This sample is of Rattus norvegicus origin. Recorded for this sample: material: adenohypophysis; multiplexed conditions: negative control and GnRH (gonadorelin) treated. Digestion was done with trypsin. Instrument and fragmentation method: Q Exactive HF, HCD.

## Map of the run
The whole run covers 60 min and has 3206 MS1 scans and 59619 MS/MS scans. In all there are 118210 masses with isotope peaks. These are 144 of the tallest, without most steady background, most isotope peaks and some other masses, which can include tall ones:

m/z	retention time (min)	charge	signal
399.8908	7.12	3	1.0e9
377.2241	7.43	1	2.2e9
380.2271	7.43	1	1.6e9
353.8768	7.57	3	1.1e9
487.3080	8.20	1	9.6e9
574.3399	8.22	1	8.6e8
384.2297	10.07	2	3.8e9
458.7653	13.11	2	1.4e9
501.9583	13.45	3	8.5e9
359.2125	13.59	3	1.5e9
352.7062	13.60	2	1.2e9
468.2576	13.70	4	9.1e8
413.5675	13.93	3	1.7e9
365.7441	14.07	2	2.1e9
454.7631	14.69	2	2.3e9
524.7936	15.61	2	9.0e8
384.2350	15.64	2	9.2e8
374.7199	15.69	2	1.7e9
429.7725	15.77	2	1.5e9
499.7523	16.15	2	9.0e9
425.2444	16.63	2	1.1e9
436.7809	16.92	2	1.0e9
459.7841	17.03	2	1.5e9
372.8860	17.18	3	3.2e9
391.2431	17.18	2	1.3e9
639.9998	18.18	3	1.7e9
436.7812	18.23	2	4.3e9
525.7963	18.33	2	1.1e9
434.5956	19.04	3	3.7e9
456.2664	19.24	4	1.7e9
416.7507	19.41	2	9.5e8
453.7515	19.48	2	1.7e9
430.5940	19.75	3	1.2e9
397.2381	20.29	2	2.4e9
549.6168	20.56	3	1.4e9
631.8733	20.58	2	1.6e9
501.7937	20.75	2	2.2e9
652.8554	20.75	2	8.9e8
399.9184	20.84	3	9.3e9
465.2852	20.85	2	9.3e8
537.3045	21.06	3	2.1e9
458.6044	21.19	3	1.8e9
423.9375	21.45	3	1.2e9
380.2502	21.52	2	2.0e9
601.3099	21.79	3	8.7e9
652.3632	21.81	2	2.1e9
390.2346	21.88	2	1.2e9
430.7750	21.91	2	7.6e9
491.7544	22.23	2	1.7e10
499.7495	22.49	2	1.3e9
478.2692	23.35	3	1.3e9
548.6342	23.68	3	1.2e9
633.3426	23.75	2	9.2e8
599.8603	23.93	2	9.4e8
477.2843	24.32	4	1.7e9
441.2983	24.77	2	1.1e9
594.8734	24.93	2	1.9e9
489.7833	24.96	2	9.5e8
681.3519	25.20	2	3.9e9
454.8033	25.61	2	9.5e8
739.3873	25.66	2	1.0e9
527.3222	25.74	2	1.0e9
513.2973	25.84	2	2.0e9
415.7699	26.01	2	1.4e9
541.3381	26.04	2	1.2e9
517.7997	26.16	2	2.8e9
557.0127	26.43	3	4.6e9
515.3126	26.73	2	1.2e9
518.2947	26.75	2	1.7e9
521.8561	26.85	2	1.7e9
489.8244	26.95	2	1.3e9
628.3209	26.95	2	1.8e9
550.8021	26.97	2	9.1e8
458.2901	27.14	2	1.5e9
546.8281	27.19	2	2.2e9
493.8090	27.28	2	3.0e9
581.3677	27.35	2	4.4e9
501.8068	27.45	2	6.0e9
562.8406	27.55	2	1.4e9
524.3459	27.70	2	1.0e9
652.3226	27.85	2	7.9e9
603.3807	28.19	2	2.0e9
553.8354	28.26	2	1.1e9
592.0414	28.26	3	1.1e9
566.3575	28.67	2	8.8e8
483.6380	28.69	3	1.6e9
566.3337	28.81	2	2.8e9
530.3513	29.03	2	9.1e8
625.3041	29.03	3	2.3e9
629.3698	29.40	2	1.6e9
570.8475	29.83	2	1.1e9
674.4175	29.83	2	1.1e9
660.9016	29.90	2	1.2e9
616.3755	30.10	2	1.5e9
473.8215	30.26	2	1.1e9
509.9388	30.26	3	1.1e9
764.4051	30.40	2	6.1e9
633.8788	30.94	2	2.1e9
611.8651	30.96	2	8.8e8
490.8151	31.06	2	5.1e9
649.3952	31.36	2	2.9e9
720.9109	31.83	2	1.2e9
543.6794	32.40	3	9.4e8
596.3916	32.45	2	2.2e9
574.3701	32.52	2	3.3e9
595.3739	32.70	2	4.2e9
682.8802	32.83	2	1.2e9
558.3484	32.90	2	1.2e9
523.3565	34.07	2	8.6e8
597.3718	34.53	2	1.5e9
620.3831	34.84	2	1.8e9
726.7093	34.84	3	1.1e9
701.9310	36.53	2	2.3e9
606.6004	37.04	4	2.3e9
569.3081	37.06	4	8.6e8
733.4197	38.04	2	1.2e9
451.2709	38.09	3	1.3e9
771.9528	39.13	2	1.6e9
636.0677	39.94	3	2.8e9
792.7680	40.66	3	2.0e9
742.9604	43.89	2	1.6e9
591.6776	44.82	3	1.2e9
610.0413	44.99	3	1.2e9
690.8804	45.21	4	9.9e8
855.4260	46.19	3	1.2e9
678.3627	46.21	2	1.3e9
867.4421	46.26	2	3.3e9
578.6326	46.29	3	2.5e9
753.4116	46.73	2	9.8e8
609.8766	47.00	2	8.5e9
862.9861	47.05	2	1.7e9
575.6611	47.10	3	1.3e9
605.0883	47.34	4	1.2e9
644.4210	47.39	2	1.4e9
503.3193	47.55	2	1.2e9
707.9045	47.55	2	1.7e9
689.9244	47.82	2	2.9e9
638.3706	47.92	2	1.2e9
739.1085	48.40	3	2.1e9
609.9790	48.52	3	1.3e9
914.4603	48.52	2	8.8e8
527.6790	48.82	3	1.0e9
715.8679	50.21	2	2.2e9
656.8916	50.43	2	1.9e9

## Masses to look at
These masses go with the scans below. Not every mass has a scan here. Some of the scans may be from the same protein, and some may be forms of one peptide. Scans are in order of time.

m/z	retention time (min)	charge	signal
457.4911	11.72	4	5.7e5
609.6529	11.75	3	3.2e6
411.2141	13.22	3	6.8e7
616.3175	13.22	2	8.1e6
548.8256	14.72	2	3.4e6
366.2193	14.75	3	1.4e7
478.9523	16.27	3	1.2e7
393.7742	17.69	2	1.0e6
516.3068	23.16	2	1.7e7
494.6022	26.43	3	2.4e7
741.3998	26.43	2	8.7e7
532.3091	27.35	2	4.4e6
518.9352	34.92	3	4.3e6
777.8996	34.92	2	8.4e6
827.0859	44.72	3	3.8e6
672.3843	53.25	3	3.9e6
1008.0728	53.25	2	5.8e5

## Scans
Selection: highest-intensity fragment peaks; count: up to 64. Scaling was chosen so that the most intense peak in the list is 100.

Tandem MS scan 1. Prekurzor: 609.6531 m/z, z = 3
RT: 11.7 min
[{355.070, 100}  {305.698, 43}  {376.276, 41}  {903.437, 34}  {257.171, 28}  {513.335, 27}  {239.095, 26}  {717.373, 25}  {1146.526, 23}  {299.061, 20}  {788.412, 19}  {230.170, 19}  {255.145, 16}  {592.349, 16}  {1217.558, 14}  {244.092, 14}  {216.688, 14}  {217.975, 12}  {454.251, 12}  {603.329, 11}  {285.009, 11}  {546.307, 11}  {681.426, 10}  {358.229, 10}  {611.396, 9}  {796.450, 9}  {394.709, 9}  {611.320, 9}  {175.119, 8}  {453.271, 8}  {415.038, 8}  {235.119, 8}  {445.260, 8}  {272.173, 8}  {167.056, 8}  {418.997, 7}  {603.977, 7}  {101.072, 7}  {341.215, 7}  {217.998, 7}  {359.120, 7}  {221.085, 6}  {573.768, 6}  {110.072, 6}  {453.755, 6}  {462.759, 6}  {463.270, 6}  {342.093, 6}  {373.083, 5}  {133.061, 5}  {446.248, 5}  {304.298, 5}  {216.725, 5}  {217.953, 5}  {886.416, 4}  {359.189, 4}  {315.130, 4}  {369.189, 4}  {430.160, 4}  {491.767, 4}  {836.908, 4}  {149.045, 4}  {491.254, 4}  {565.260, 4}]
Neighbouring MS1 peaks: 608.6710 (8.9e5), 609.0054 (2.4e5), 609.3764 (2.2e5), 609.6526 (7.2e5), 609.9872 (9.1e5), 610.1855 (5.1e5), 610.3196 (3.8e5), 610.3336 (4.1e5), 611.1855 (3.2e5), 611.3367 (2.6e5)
What each peak is: 101.072 [imm Q]; 110.072 [imm H]; 230.170 [whole tag]; 235.119 [int PH]; 244.092 [int DQ]; 257.171 [y2++]; 305.698 [y3++]; 315.130 [int ADQ]; 341.215 [y4++]; 358.229 [b1]; 359.120 [int DQD]; 376.276 [y1]; 430.160 [int ADQD]; 445.260 [b2]; 453.755 [y6-H2O++]; 454.251 [y6-NH3++]; 462.759 [y6++]; 513.335 [y2]; 546.307 [b3]; 603.329 [b4]; 603.977 [precursor-NH3+++]; 681.426 [y4]; 717.373 [b5]; 788.412 [b6]; 796.450 [y5]; 886.416 [b7-NH3]; 903.437 [b7]; 1146.526 [b9]; 1217.558 [b10]
Putative peptide: (+229.16)-QSTGNADQDAPHK(+229.16)
ID confidence: 0.99
Source protein: Protein O-mannosyl-transferase TMTC3 (Tmtc3, A6IG92)

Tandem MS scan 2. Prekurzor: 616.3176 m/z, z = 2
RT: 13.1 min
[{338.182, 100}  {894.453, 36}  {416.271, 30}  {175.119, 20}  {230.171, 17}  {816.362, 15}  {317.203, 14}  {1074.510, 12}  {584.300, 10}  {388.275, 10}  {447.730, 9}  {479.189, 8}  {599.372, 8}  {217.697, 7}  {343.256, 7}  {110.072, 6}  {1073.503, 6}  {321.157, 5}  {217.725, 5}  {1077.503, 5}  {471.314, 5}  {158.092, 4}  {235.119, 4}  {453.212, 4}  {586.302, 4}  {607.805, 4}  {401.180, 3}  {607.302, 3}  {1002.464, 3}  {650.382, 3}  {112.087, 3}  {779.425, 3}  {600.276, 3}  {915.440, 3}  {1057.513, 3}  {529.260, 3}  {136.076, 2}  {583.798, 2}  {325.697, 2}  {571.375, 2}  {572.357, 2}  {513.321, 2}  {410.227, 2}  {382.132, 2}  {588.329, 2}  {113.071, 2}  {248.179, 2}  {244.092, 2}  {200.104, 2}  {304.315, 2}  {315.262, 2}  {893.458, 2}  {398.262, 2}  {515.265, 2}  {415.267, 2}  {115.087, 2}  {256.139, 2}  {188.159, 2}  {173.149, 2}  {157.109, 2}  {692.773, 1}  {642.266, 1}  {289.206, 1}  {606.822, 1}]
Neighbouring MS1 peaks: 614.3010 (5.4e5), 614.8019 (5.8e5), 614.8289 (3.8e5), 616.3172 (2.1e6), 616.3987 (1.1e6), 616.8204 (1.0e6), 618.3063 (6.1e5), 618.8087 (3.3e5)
What each peak is: 110.072 [imm H]; 112.087 [imm R-NH3]; 136.076 [imm Y]; 157.109 [y1-H2O]; 158.092 [y1-NH3]; 175.119 [y1]; 230.171 [whole tag]; 235.119 [int PH]; 289.206 [a1]; 317.203 [b1]; 321.157 [y2-NH3]; 325.697 [b4++]; 338.182 [y2]; 388.275 [a2]; 398.262 [b2-H2O]; 416.271 [b2]; 447.730 [b6++]; 453.212 [y3]; 479.189 [int PHED]; 513.321 [b3]; 529.260 [b7++]; 607.805 [precursor-NH3++]; 650.382 [b4]; 779.425 [b5]; 816.362 [y6]; 894.453 [b6]; 915.440 [y7]; 1057.513 [b7]
Putative peptide: (+229.16)-SVPHEDYR
ID confidence: 0.99
Source protein: Myelin expression factor 2 (Myef2, A0A0G2K402)

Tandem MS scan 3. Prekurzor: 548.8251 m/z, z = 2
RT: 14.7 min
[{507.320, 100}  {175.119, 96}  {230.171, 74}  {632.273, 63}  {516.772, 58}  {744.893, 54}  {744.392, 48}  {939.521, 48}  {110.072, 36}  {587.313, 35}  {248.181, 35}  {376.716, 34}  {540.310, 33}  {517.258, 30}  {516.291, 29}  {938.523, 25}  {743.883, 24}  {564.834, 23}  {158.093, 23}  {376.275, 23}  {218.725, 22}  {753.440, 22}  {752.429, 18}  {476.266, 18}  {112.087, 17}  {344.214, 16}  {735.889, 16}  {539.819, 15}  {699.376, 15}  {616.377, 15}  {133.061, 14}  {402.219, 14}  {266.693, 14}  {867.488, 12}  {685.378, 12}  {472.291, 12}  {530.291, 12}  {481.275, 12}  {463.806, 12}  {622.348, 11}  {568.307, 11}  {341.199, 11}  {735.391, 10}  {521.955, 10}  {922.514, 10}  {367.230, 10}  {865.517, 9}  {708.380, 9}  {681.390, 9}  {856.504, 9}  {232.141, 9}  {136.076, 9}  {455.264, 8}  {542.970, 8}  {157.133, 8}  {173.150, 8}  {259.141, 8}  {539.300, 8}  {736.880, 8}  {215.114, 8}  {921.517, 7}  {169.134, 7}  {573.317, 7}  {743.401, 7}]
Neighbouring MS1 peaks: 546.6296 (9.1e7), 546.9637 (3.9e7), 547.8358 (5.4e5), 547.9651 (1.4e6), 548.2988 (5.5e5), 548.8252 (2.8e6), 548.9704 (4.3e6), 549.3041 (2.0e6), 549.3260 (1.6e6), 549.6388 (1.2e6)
What each peak is: 110.072 [imm H]; 112.087 [imm R-NH3]; 158.093 [y1-NH3]; 175.119 [y1]; 215.114 [y2-NH3]; 230.171 [whole tag]; 232.141 [y2]; 341.199 [b4++]; 344.214 [b1]; 376.716 [b5++]; 481.275 [b2]; 539.819 [precursor-H2O++]; 540.310 [precursor-NH3++]; 568.307 [b3]; 616.377 [y6]; 681.390 [b4]; 752.429 [b5]; 753.440 [y7]; 865.517 [b6]
Putative peptide: (+229.16)-NHSLALGR
ID confidence: 0.99
Source protein: DNA repair protein RAD50 (Rad50, Q9JIL8)

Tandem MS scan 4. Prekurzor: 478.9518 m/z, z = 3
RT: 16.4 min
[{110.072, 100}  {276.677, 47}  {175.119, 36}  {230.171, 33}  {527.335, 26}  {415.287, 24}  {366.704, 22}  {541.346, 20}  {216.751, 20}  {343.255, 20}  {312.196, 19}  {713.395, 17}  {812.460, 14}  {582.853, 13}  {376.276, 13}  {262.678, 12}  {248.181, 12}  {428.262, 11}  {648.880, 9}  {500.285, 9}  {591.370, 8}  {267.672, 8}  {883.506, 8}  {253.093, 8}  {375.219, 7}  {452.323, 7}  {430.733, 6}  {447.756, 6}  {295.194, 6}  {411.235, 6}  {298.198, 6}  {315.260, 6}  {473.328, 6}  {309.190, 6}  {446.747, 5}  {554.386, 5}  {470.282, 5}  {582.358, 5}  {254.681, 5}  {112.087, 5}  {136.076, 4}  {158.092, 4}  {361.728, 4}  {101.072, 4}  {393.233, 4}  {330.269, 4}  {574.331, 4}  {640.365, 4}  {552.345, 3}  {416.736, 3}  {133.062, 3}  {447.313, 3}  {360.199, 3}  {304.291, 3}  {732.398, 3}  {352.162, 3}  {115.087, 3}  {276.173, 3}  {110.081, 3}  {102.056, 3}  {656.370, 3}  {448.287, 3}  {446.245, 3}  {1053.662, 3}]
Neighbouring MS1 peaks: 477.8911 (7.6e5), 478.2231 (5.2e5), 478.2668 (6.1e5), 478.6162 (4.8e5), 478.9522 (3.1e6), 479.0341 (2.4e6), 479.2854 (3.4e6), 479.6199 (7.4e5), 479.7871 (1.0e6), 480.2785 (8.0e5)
What each peak is: -
Putative peptide: unidentified

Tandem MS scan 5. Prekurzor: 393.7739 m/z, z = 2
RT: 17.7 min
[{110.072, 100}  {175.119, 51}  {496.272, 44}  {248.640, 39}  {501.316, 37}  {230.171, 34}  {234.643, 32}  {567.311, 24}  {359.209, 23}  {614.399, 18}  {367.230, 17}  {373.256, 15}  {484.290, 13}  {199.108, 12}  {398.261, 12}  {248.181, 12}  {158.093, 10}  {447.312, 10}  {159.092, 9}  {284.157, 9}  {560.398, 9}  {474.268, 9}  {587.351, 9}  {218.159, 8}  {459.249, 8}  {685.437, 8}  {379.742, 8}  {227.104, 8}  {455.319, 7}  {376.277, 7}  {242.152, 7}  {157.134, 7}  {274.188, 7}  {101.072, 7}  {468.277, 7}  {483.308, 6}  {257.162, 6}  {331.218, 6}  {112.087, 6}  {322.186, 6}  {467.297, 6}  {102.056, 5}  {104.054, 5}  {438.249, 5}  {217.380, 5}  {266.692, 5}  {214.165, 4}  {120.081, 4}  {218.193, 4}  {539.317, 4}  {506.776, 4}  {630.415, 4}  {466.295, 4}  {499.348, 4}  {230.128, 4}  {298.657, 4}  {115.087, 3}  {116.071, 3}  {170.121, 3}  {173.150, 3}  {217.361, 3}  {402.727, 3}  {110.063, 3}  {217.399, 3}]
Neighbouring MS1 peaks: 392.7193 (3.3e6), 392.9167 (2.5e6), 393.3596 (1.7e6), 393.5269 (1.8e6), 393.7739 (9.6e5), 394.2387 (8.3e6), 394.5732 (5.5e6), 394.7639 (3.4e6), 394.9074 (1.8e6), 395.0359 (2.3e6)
What each peak is: -
Putative peptide: unknown

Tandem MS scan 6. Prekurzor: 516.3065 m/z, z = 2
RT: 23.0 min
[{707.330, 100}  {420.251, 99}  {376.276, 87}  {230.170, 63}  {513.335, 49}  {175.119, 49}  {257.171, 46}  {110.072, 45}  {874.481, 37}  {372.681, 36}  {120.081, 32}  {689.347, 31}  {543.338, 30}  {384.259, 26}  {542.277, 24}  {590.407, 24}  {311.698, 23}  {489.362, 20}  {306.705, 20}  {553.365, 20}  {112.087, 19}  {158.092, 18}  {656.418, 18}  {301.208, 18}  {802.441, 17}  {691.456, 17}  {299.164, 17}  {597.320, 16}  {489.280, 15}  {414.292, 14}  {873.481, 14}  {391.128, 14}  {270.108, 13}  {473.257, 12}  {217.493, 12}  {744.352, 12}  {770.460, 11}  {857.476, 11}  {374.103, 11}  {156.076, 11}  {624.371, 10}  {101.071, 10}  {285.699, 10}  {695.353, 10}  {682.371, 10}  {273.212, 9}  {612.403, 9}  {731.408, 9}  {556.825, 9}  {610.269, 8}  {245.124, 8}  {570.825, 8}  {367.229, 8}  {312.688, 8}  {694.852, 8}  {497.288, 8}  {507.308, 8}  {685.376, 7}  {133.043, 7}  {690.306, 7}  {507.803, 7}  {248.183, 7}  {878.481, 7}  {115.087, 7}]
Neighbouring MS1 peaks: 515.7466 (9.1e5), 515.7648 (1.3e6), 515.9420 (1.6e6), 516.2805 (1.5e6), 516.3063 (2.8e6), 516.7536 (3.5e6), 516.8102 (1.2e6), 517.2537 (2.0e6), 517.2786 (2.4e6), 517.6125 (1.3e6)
What each peak is: 112.087 [imm R-NH3]; 158.092 [y1-NH3]; 175.119 [y1]; 230.170 [whole tag]; 245.124 [y2-NH3]; 273.212 [a1]; 301.208 [b1]; 414.292 [b2]; 489.280 [y4]; 507.308 [precursor-H2O++]; 543.338 [b3]; 656.418 [b4]; 731.408 [y6]; 770.460 [b5]
Putative peptide: (+229.16)-ALELNSR
ID confidence: 0.98
Source protein: Protein O-mannosyl-transferase TMTC3 (Tmtc3, A6IG92)

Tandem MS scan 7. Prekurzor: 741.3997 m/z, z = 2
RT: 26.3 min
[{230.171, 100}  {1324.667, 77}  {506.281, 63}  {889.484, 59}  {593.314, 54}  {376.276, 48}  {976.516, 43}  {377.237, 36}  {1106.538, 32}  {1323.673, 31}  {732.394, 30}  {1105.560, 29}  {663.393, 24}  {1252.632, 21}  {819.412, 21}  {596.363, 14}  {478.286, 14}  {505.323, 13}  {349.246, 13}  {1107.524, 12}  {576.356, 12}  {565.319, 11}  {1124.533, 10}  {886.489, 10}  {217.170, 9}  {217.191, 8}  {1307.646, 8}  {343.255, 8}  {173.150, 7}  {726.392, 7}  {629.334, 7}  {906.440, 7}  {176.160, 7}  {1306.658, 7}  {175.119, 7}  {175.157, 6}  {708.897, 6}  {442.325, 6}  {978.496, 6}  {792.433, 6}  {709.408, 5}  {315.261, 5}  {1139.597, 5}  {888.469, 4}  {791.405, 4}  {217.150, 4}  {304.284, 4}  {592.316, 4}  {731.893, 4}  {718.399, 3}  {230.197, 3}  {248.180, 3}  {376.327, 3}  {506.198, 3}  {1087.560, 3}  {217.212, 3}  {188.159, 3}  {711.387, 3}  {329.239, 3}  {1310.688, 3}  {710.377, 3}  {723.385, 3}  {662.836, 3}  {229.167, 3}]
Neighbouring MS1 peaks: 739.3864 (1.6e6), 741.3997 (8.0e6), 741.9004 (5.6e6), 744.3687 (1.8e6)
What each peak is: 230.171 [whole tag]; 349.246 [a1]; 376.276 [y1]; 377.237 [b1]; 478.286 [a2]; 505.323 [y2]; 506.281 [b2]; 565.319 [a3]; 576.356 [y3]; 593.314 [b3]; 663.393 [y4]; 732.394 [precursor-H2O++]; 792.433 [y5]; 819.412 [b5]; 889.484 [y6]; 906.440 [b6]; 976.516 [y7]; 1105.560 [y8]
Putative peptide: (+229.16)-FESPESAEK(+229.16)
ID confidence: 0.99
Source protein: Myelin expression factor 2 (Myef2, A0A0G2K402)

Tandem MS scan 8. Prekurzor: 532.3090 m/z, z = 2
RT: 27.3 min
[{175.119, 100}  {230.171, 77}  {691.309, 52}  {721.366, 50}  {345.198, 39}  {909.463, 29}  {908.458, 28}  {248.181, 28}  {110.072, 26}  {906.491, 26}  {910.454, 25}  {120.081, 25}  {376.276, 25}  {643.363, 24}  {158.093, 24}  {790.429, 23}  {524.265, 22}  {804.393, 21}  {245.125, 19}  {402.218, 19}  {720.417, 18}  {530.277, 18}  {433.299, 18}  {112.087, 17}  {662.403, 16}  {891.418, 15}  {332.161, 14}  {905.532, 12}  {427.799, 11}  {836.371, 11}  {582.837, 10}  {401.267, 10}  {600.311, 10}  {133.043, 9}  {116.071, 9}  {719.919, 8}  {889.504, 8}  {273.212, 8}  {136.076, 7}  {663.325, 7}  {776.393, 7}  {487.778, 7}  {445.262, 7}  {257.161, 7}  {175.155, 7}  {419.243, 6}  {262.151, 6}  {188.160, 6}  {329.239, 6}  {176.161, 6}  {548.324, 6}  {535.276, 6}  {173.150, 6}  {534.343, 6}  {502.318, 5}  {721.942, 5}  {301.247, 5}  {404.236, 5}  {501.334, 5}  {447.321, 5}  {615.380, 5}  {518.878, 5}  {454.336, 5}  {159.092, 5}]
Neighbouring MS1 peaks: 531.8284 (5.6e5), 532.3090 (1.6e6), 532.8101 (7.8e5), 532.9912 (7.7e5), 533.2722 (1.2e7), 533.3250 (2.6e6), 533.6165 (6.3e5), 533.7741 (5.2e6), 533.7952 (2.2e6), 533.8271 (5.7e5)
What each peak is: 112.087 [imm R-NH3]; 120.081 [imm F]; 158.093 [y1-NH3]; 175.119 [y1]; 230.171 [whole tag]; 257.161 [y2-NH3]; 402.218 [b2]; 404.236 [y3-NH3]; 530.277 [b3]; 534.343 [y4]; 643.363 [b4]; 662.403 [y5]; 790.429 [b5]; 889.504 [b6]
Putative peptide: (+229.16)-GN(+0.98)QIFVR
ID confidence: 0.98
Source protein: Myelin expression factor 2 (Myef2, A0A0G2K402)

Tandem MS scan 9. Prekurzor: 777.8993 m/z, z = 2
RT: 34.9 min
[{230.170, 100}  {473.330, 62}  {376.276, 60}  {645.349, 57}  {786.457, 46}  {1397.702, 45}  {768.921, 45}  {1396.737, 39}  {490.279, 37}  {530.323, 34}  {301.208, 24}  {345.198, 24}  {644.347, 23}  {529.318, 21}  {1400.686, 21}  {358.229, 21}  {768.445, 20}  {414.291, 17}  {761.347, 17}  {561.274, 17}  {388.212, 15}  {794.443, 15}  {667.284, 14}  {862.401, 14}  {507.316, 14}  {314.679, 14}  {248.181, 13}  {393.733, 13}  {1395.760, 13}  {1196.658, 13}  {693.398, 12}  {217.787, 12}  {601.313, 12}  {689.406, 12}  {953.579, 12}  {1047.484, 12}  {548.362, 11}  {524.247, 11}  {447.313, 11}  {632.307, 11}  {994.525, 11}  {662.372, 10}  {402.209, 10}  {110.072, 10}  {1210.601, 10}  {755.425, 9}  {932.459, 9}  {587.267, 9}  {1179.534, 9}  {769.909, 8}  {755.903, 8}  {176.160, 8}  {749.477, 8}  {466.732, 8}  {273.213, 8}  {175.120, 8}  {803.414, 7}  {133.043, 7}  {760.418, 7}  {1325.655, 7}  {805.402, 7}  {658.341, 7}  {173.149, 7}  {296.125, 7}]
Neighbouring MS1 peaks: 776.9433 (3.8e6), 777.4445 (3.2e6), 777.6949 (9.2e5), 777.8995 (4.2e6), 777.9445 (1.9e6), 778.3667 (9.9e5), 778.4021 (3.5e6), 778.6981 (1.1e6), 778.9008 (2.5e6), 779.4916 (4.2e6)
What each peak is: 230.170 [whole tag]; 345.198 [b1]; 376.276 [y1]; 507.316 [y2]; 561.274 [b3]; 632.307 [b4]; 693.398 [y3]; 761.347 [b5]; 794.443 [y4]; 862.401 [b6]; 994.525 [y6]; 1179.534 [b8]; 1210.601 [y8]
Putative peptide: (+229.16)-DSEAETWMK(+229.16)
ID confidence: 0.99
Source protein: Protein O-mannosyl-transferase TMTC3 (Tmtc3, A6IG92)
Likely interfering peptide: (+229.16)-QNEGFSLTAK(+229.16)/2 at m/z 776.94, with 447.313 [y2]; 548.362 [y3]; 601.313 [b3]; 658.341 [b4]; 805.402 [b5]

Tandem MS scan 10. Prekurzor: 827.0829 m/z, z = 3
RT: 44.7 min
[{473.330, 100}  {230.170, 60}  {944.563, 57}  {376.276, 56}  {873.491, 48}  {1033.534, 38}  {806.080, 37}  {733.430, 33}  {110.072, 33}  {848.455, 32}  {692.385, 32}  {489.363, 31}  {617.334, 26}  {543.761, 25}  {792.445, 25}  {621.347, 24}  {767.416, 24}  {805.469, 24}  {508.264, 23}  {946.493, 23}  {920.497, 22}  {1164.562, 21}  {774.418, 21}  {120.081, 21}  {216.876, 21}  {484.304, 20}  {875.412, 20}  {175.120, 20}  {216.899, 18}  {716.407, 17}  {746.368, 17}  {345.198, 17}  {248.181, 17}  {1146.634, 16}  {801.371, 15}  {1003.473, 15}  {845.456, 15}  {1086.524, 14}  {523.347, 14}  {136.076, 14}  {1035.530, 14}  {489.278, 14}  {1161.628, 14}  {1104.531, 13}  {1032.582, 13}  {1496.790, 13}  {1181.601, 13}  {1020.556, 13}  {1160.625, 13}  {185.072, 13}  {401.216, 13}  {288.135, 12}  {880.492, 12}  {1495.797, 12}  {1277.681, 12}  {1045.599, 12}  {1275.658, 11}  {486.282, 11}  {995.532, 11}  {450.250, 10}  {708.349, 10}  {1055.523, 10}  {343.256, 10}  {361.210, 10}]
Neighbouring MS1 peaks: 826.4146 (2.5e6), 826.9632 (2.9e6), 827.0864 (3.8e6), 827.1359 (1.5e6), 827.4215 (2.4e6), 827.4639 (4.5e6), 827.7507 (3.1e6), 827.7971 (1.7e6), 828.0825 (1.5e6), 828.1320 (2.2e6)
What each peak is: 175.120 [y1]; 230.170 [whole tag]; 486.282 [b2]; 489.278 [y4]; 508.264 [y9-H2O++]; 617.334 [b3]; 716.407 [y6]; 746.368 [b4]; 845.456 [y7]; 875.412 [b5]; 946.493 [y8]; 1003.473 [b6]; 1033.534 [y9]; 1086.524 [b7-H2O]; 1104.531 [b7]; 1146.634 [y10]; 1275.658 [y11]
Putative peptide: (+229.16)-QQMEEQTVELSTEVQSLNR isolated at M+1
ID confidence: 0.99
Source protein: DNA repair protein RAD50 (Rad50, Q9JIL8)

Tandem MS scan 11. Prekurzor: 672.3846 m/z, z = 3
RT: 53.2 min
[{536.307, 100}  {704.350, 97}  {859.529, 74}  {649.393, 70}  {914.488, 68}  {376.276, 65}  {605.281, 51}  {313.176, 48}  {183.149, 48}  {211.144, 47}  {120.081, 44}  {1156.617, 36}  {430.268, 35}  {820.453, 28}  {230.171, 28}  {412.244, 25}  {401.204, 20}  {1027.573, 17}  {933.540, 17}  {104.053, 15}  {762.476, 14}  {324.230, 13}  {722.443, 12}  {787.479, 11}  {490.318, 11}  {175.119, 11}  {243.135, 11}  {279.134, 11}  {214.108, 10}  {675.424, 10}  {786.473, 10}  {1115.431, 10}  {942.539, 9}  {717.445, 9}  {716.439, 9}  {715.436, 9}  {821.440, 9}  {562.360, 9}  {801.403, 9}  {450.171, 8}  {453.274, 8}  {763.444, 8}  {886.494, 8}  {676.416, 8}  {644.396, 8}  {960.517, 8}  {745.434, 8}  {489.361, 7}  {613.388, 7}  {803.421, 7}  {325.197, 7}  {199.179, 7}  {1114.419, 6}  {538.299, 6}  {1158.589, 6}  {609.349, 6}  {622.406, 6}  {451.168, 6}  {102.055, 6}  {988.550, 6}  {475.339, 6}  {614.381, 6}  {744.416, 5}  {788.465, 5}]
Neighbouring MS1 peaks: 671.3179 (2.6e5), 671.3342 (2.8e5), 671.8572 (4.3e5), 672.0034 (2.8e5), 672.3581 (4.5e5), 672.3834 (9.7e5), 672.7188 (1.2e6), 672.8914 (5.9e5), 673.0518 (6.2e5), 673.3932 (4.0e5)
What each peak is: 102.055 [imm E]; 104.053 [imm M]; 183.149 [int PL-CO]; 211.144 [int PL]; 230.171 [whole tag]; 243.135 [int LE]; 324.230 [int PLL]; 325.197 [y3++]; 376.276 [y1]; 430.268 [y5++]; 453.274 [int PLLE]; 536.307 [y2]; 605.281 [b3]; 649.393 [y3]; 704.350 [b4]; 762.476 [y4]; 763.444 [y11++]; 801.403 [b5]; 859.529 [y5]; 886.494 [a6]; 914.488 [b6]; 1027.573 [b7]; 1156.617 [b8]
Putative peptide: (+229.16)-MEDVPLLEPLIC(+57.02)K(+229.16)
ID confidence: 0.99
Source protein: WD repeat domain 20 (Wdr20, A0A8I6A891)

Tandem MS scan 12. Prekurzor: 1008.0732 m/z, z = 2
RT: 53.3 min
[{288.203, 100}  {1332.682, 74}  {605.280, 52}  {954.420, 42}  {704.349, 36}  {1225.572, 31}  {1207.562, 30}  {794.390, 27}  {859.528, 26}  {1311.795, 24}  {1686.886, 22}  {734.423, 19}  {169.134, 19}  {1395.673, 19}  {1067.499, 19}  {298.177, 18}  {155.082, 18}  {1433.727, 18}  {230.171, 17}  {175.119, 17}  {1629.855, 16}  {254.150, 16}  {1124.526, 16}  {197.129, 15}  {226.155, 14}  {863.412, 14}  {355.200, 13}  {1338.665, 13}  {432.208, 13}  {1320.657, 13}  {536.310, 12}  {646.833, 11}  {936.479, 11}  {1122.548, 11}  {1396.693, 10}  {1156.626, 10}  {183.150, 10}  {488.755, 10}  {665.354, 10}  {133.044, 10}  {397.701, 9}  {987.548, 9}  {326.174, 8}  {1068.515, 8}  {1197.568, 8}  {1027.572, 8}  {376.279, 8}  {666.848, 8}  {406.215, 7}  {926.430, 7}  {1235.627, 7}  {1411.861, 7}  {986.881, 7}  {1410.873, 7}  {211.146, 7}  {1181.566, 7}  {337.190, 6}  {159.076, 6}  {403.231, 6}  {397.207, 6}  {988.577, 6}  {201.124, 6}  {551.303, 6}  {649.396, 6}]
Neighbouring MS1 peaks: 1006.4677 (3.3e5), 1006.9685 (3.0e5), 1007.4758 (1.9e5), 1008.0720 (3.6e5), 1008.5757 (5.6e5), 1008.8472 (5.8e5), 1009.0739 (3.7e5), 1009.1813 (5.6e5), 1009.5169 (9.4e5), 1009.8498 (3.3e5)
The same neutral mass as scan 11, in a different charge state and at about the same time. Recurring here: that scan's b3, b4, b7, b8, y1, y2, y3 and y5.
What each peak is: 133.044 [imm C(cam)]; 230.171 [whole tag]; 376.279 [y1]; 536.310 [y2]; 605.280 [b3]; 649.396 [y3]; 704.349 [b4]; 859.528 [y5]; 988.577 [y6]; 1027.572 [b7]; 1156.626 [b8]; 1311.795 [y9]; 1410.873 [y10]
Putative peptide: (+229.16)-MEDVPLLEPLIC(+57.02)K(+229.16)
ID confidence: 0.99
Source protein: WD repeat domain 20 (Wdr20, A0A8I6A891)
Likely interfering peptide: (+229.16)-SFSNEC(+57.02)LGTIGPVTPLDASDFALDIR/3 at m/z 1008.85, with 175.119 [y1]; 288.203 [y2]; 403.231 [y3]; 551.303 [b3]; 665.354 [b4]; 734.423 [y6]; 794.390 [b5]; 936.479 [y8]; 954.420 [b6]; 1122.548 [y10]; 1124.526 [b8]; 1225.572 [b9]; 1235.627 [y11]; 1332.682 [y12]; 1338.665 [b10]; 1629.855 [y15]; 1686.886 [y16]

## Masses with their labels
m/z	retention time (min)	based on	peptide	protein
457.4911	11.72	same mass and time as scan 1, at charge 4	(+229.16)-QSTGNADQDAPHK(+229.16)	Tmtc3
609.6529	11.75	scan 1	(+229.16)-QSTGNADQDAPHK(+229.16)	Tmtc3
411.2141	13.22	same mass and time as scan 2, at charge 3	(+229.16)-SVPHEDYR	Myef2
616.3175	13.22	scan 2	(+229.16)-SVPHEDYR	Myef2
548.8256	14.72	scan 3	(+229.16)-NHSLALGR	Rad50
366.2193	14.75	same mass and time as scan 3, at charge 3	(+229.16)-NHSLALGR	Rad50
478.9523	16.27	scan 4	unknown	-
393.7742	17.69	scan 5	unknown	-
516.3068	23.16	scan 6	(+229.16)-ALELNSR	Tmtc3
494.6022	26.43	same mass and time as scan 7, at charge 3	(+229.16)-FESPESAEK(+229.16)	Myef2
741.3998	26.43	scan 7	(+229.16)-FESPESAEK(+229.16)	Myef2
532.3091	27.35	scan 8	(+229.16)-GN(+0.98)QIFVR	Myef2
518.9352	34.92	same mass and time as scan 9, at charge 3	(+229.16)-DSEAETWMK(+229.16)	Tmtc3
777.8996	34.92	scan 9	(+229.16)-DSEAETWMK(+229.16)	Tmtc3
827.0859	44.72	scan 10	(+229.16)-QQMEEQTVELSTEVQSLNR isolated at M+1	Rad50
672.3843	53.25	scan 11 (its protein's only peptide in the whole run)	(+229.16)-MEDVPLLEPLIC(+57.02)K(+229.16)	Wdr20 (rests on one peptide)
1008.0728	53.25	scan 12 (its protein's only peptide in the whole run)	(+229.16)-MEDVPLLEPLIC(+57.02)K(+229.16)	Wdr20 (rests on one peptide)

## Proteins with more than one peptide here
- Scans 1, 6 and 9: 3 peptides of Protein O-mannosyl-transferase TMTC3 (Tmtc3, A6IG92). These scans cover residues 628-634, 689-697 and 879-891 of its 920 residues.
- Scans 2, 7 and 8: 3 peptides of Myelin expression factor 2 (Myef2, A0A0G2K402). These scans cover residues 302-309, 513-519 and 560-568 of its 591 residues.
- Scans 3 and 10: 2 peptides of DNA repair protein RAD50 (Rad50, Q9JIL8). These scans cover residues 885-903 and 1070-1077 of its 1312 residues.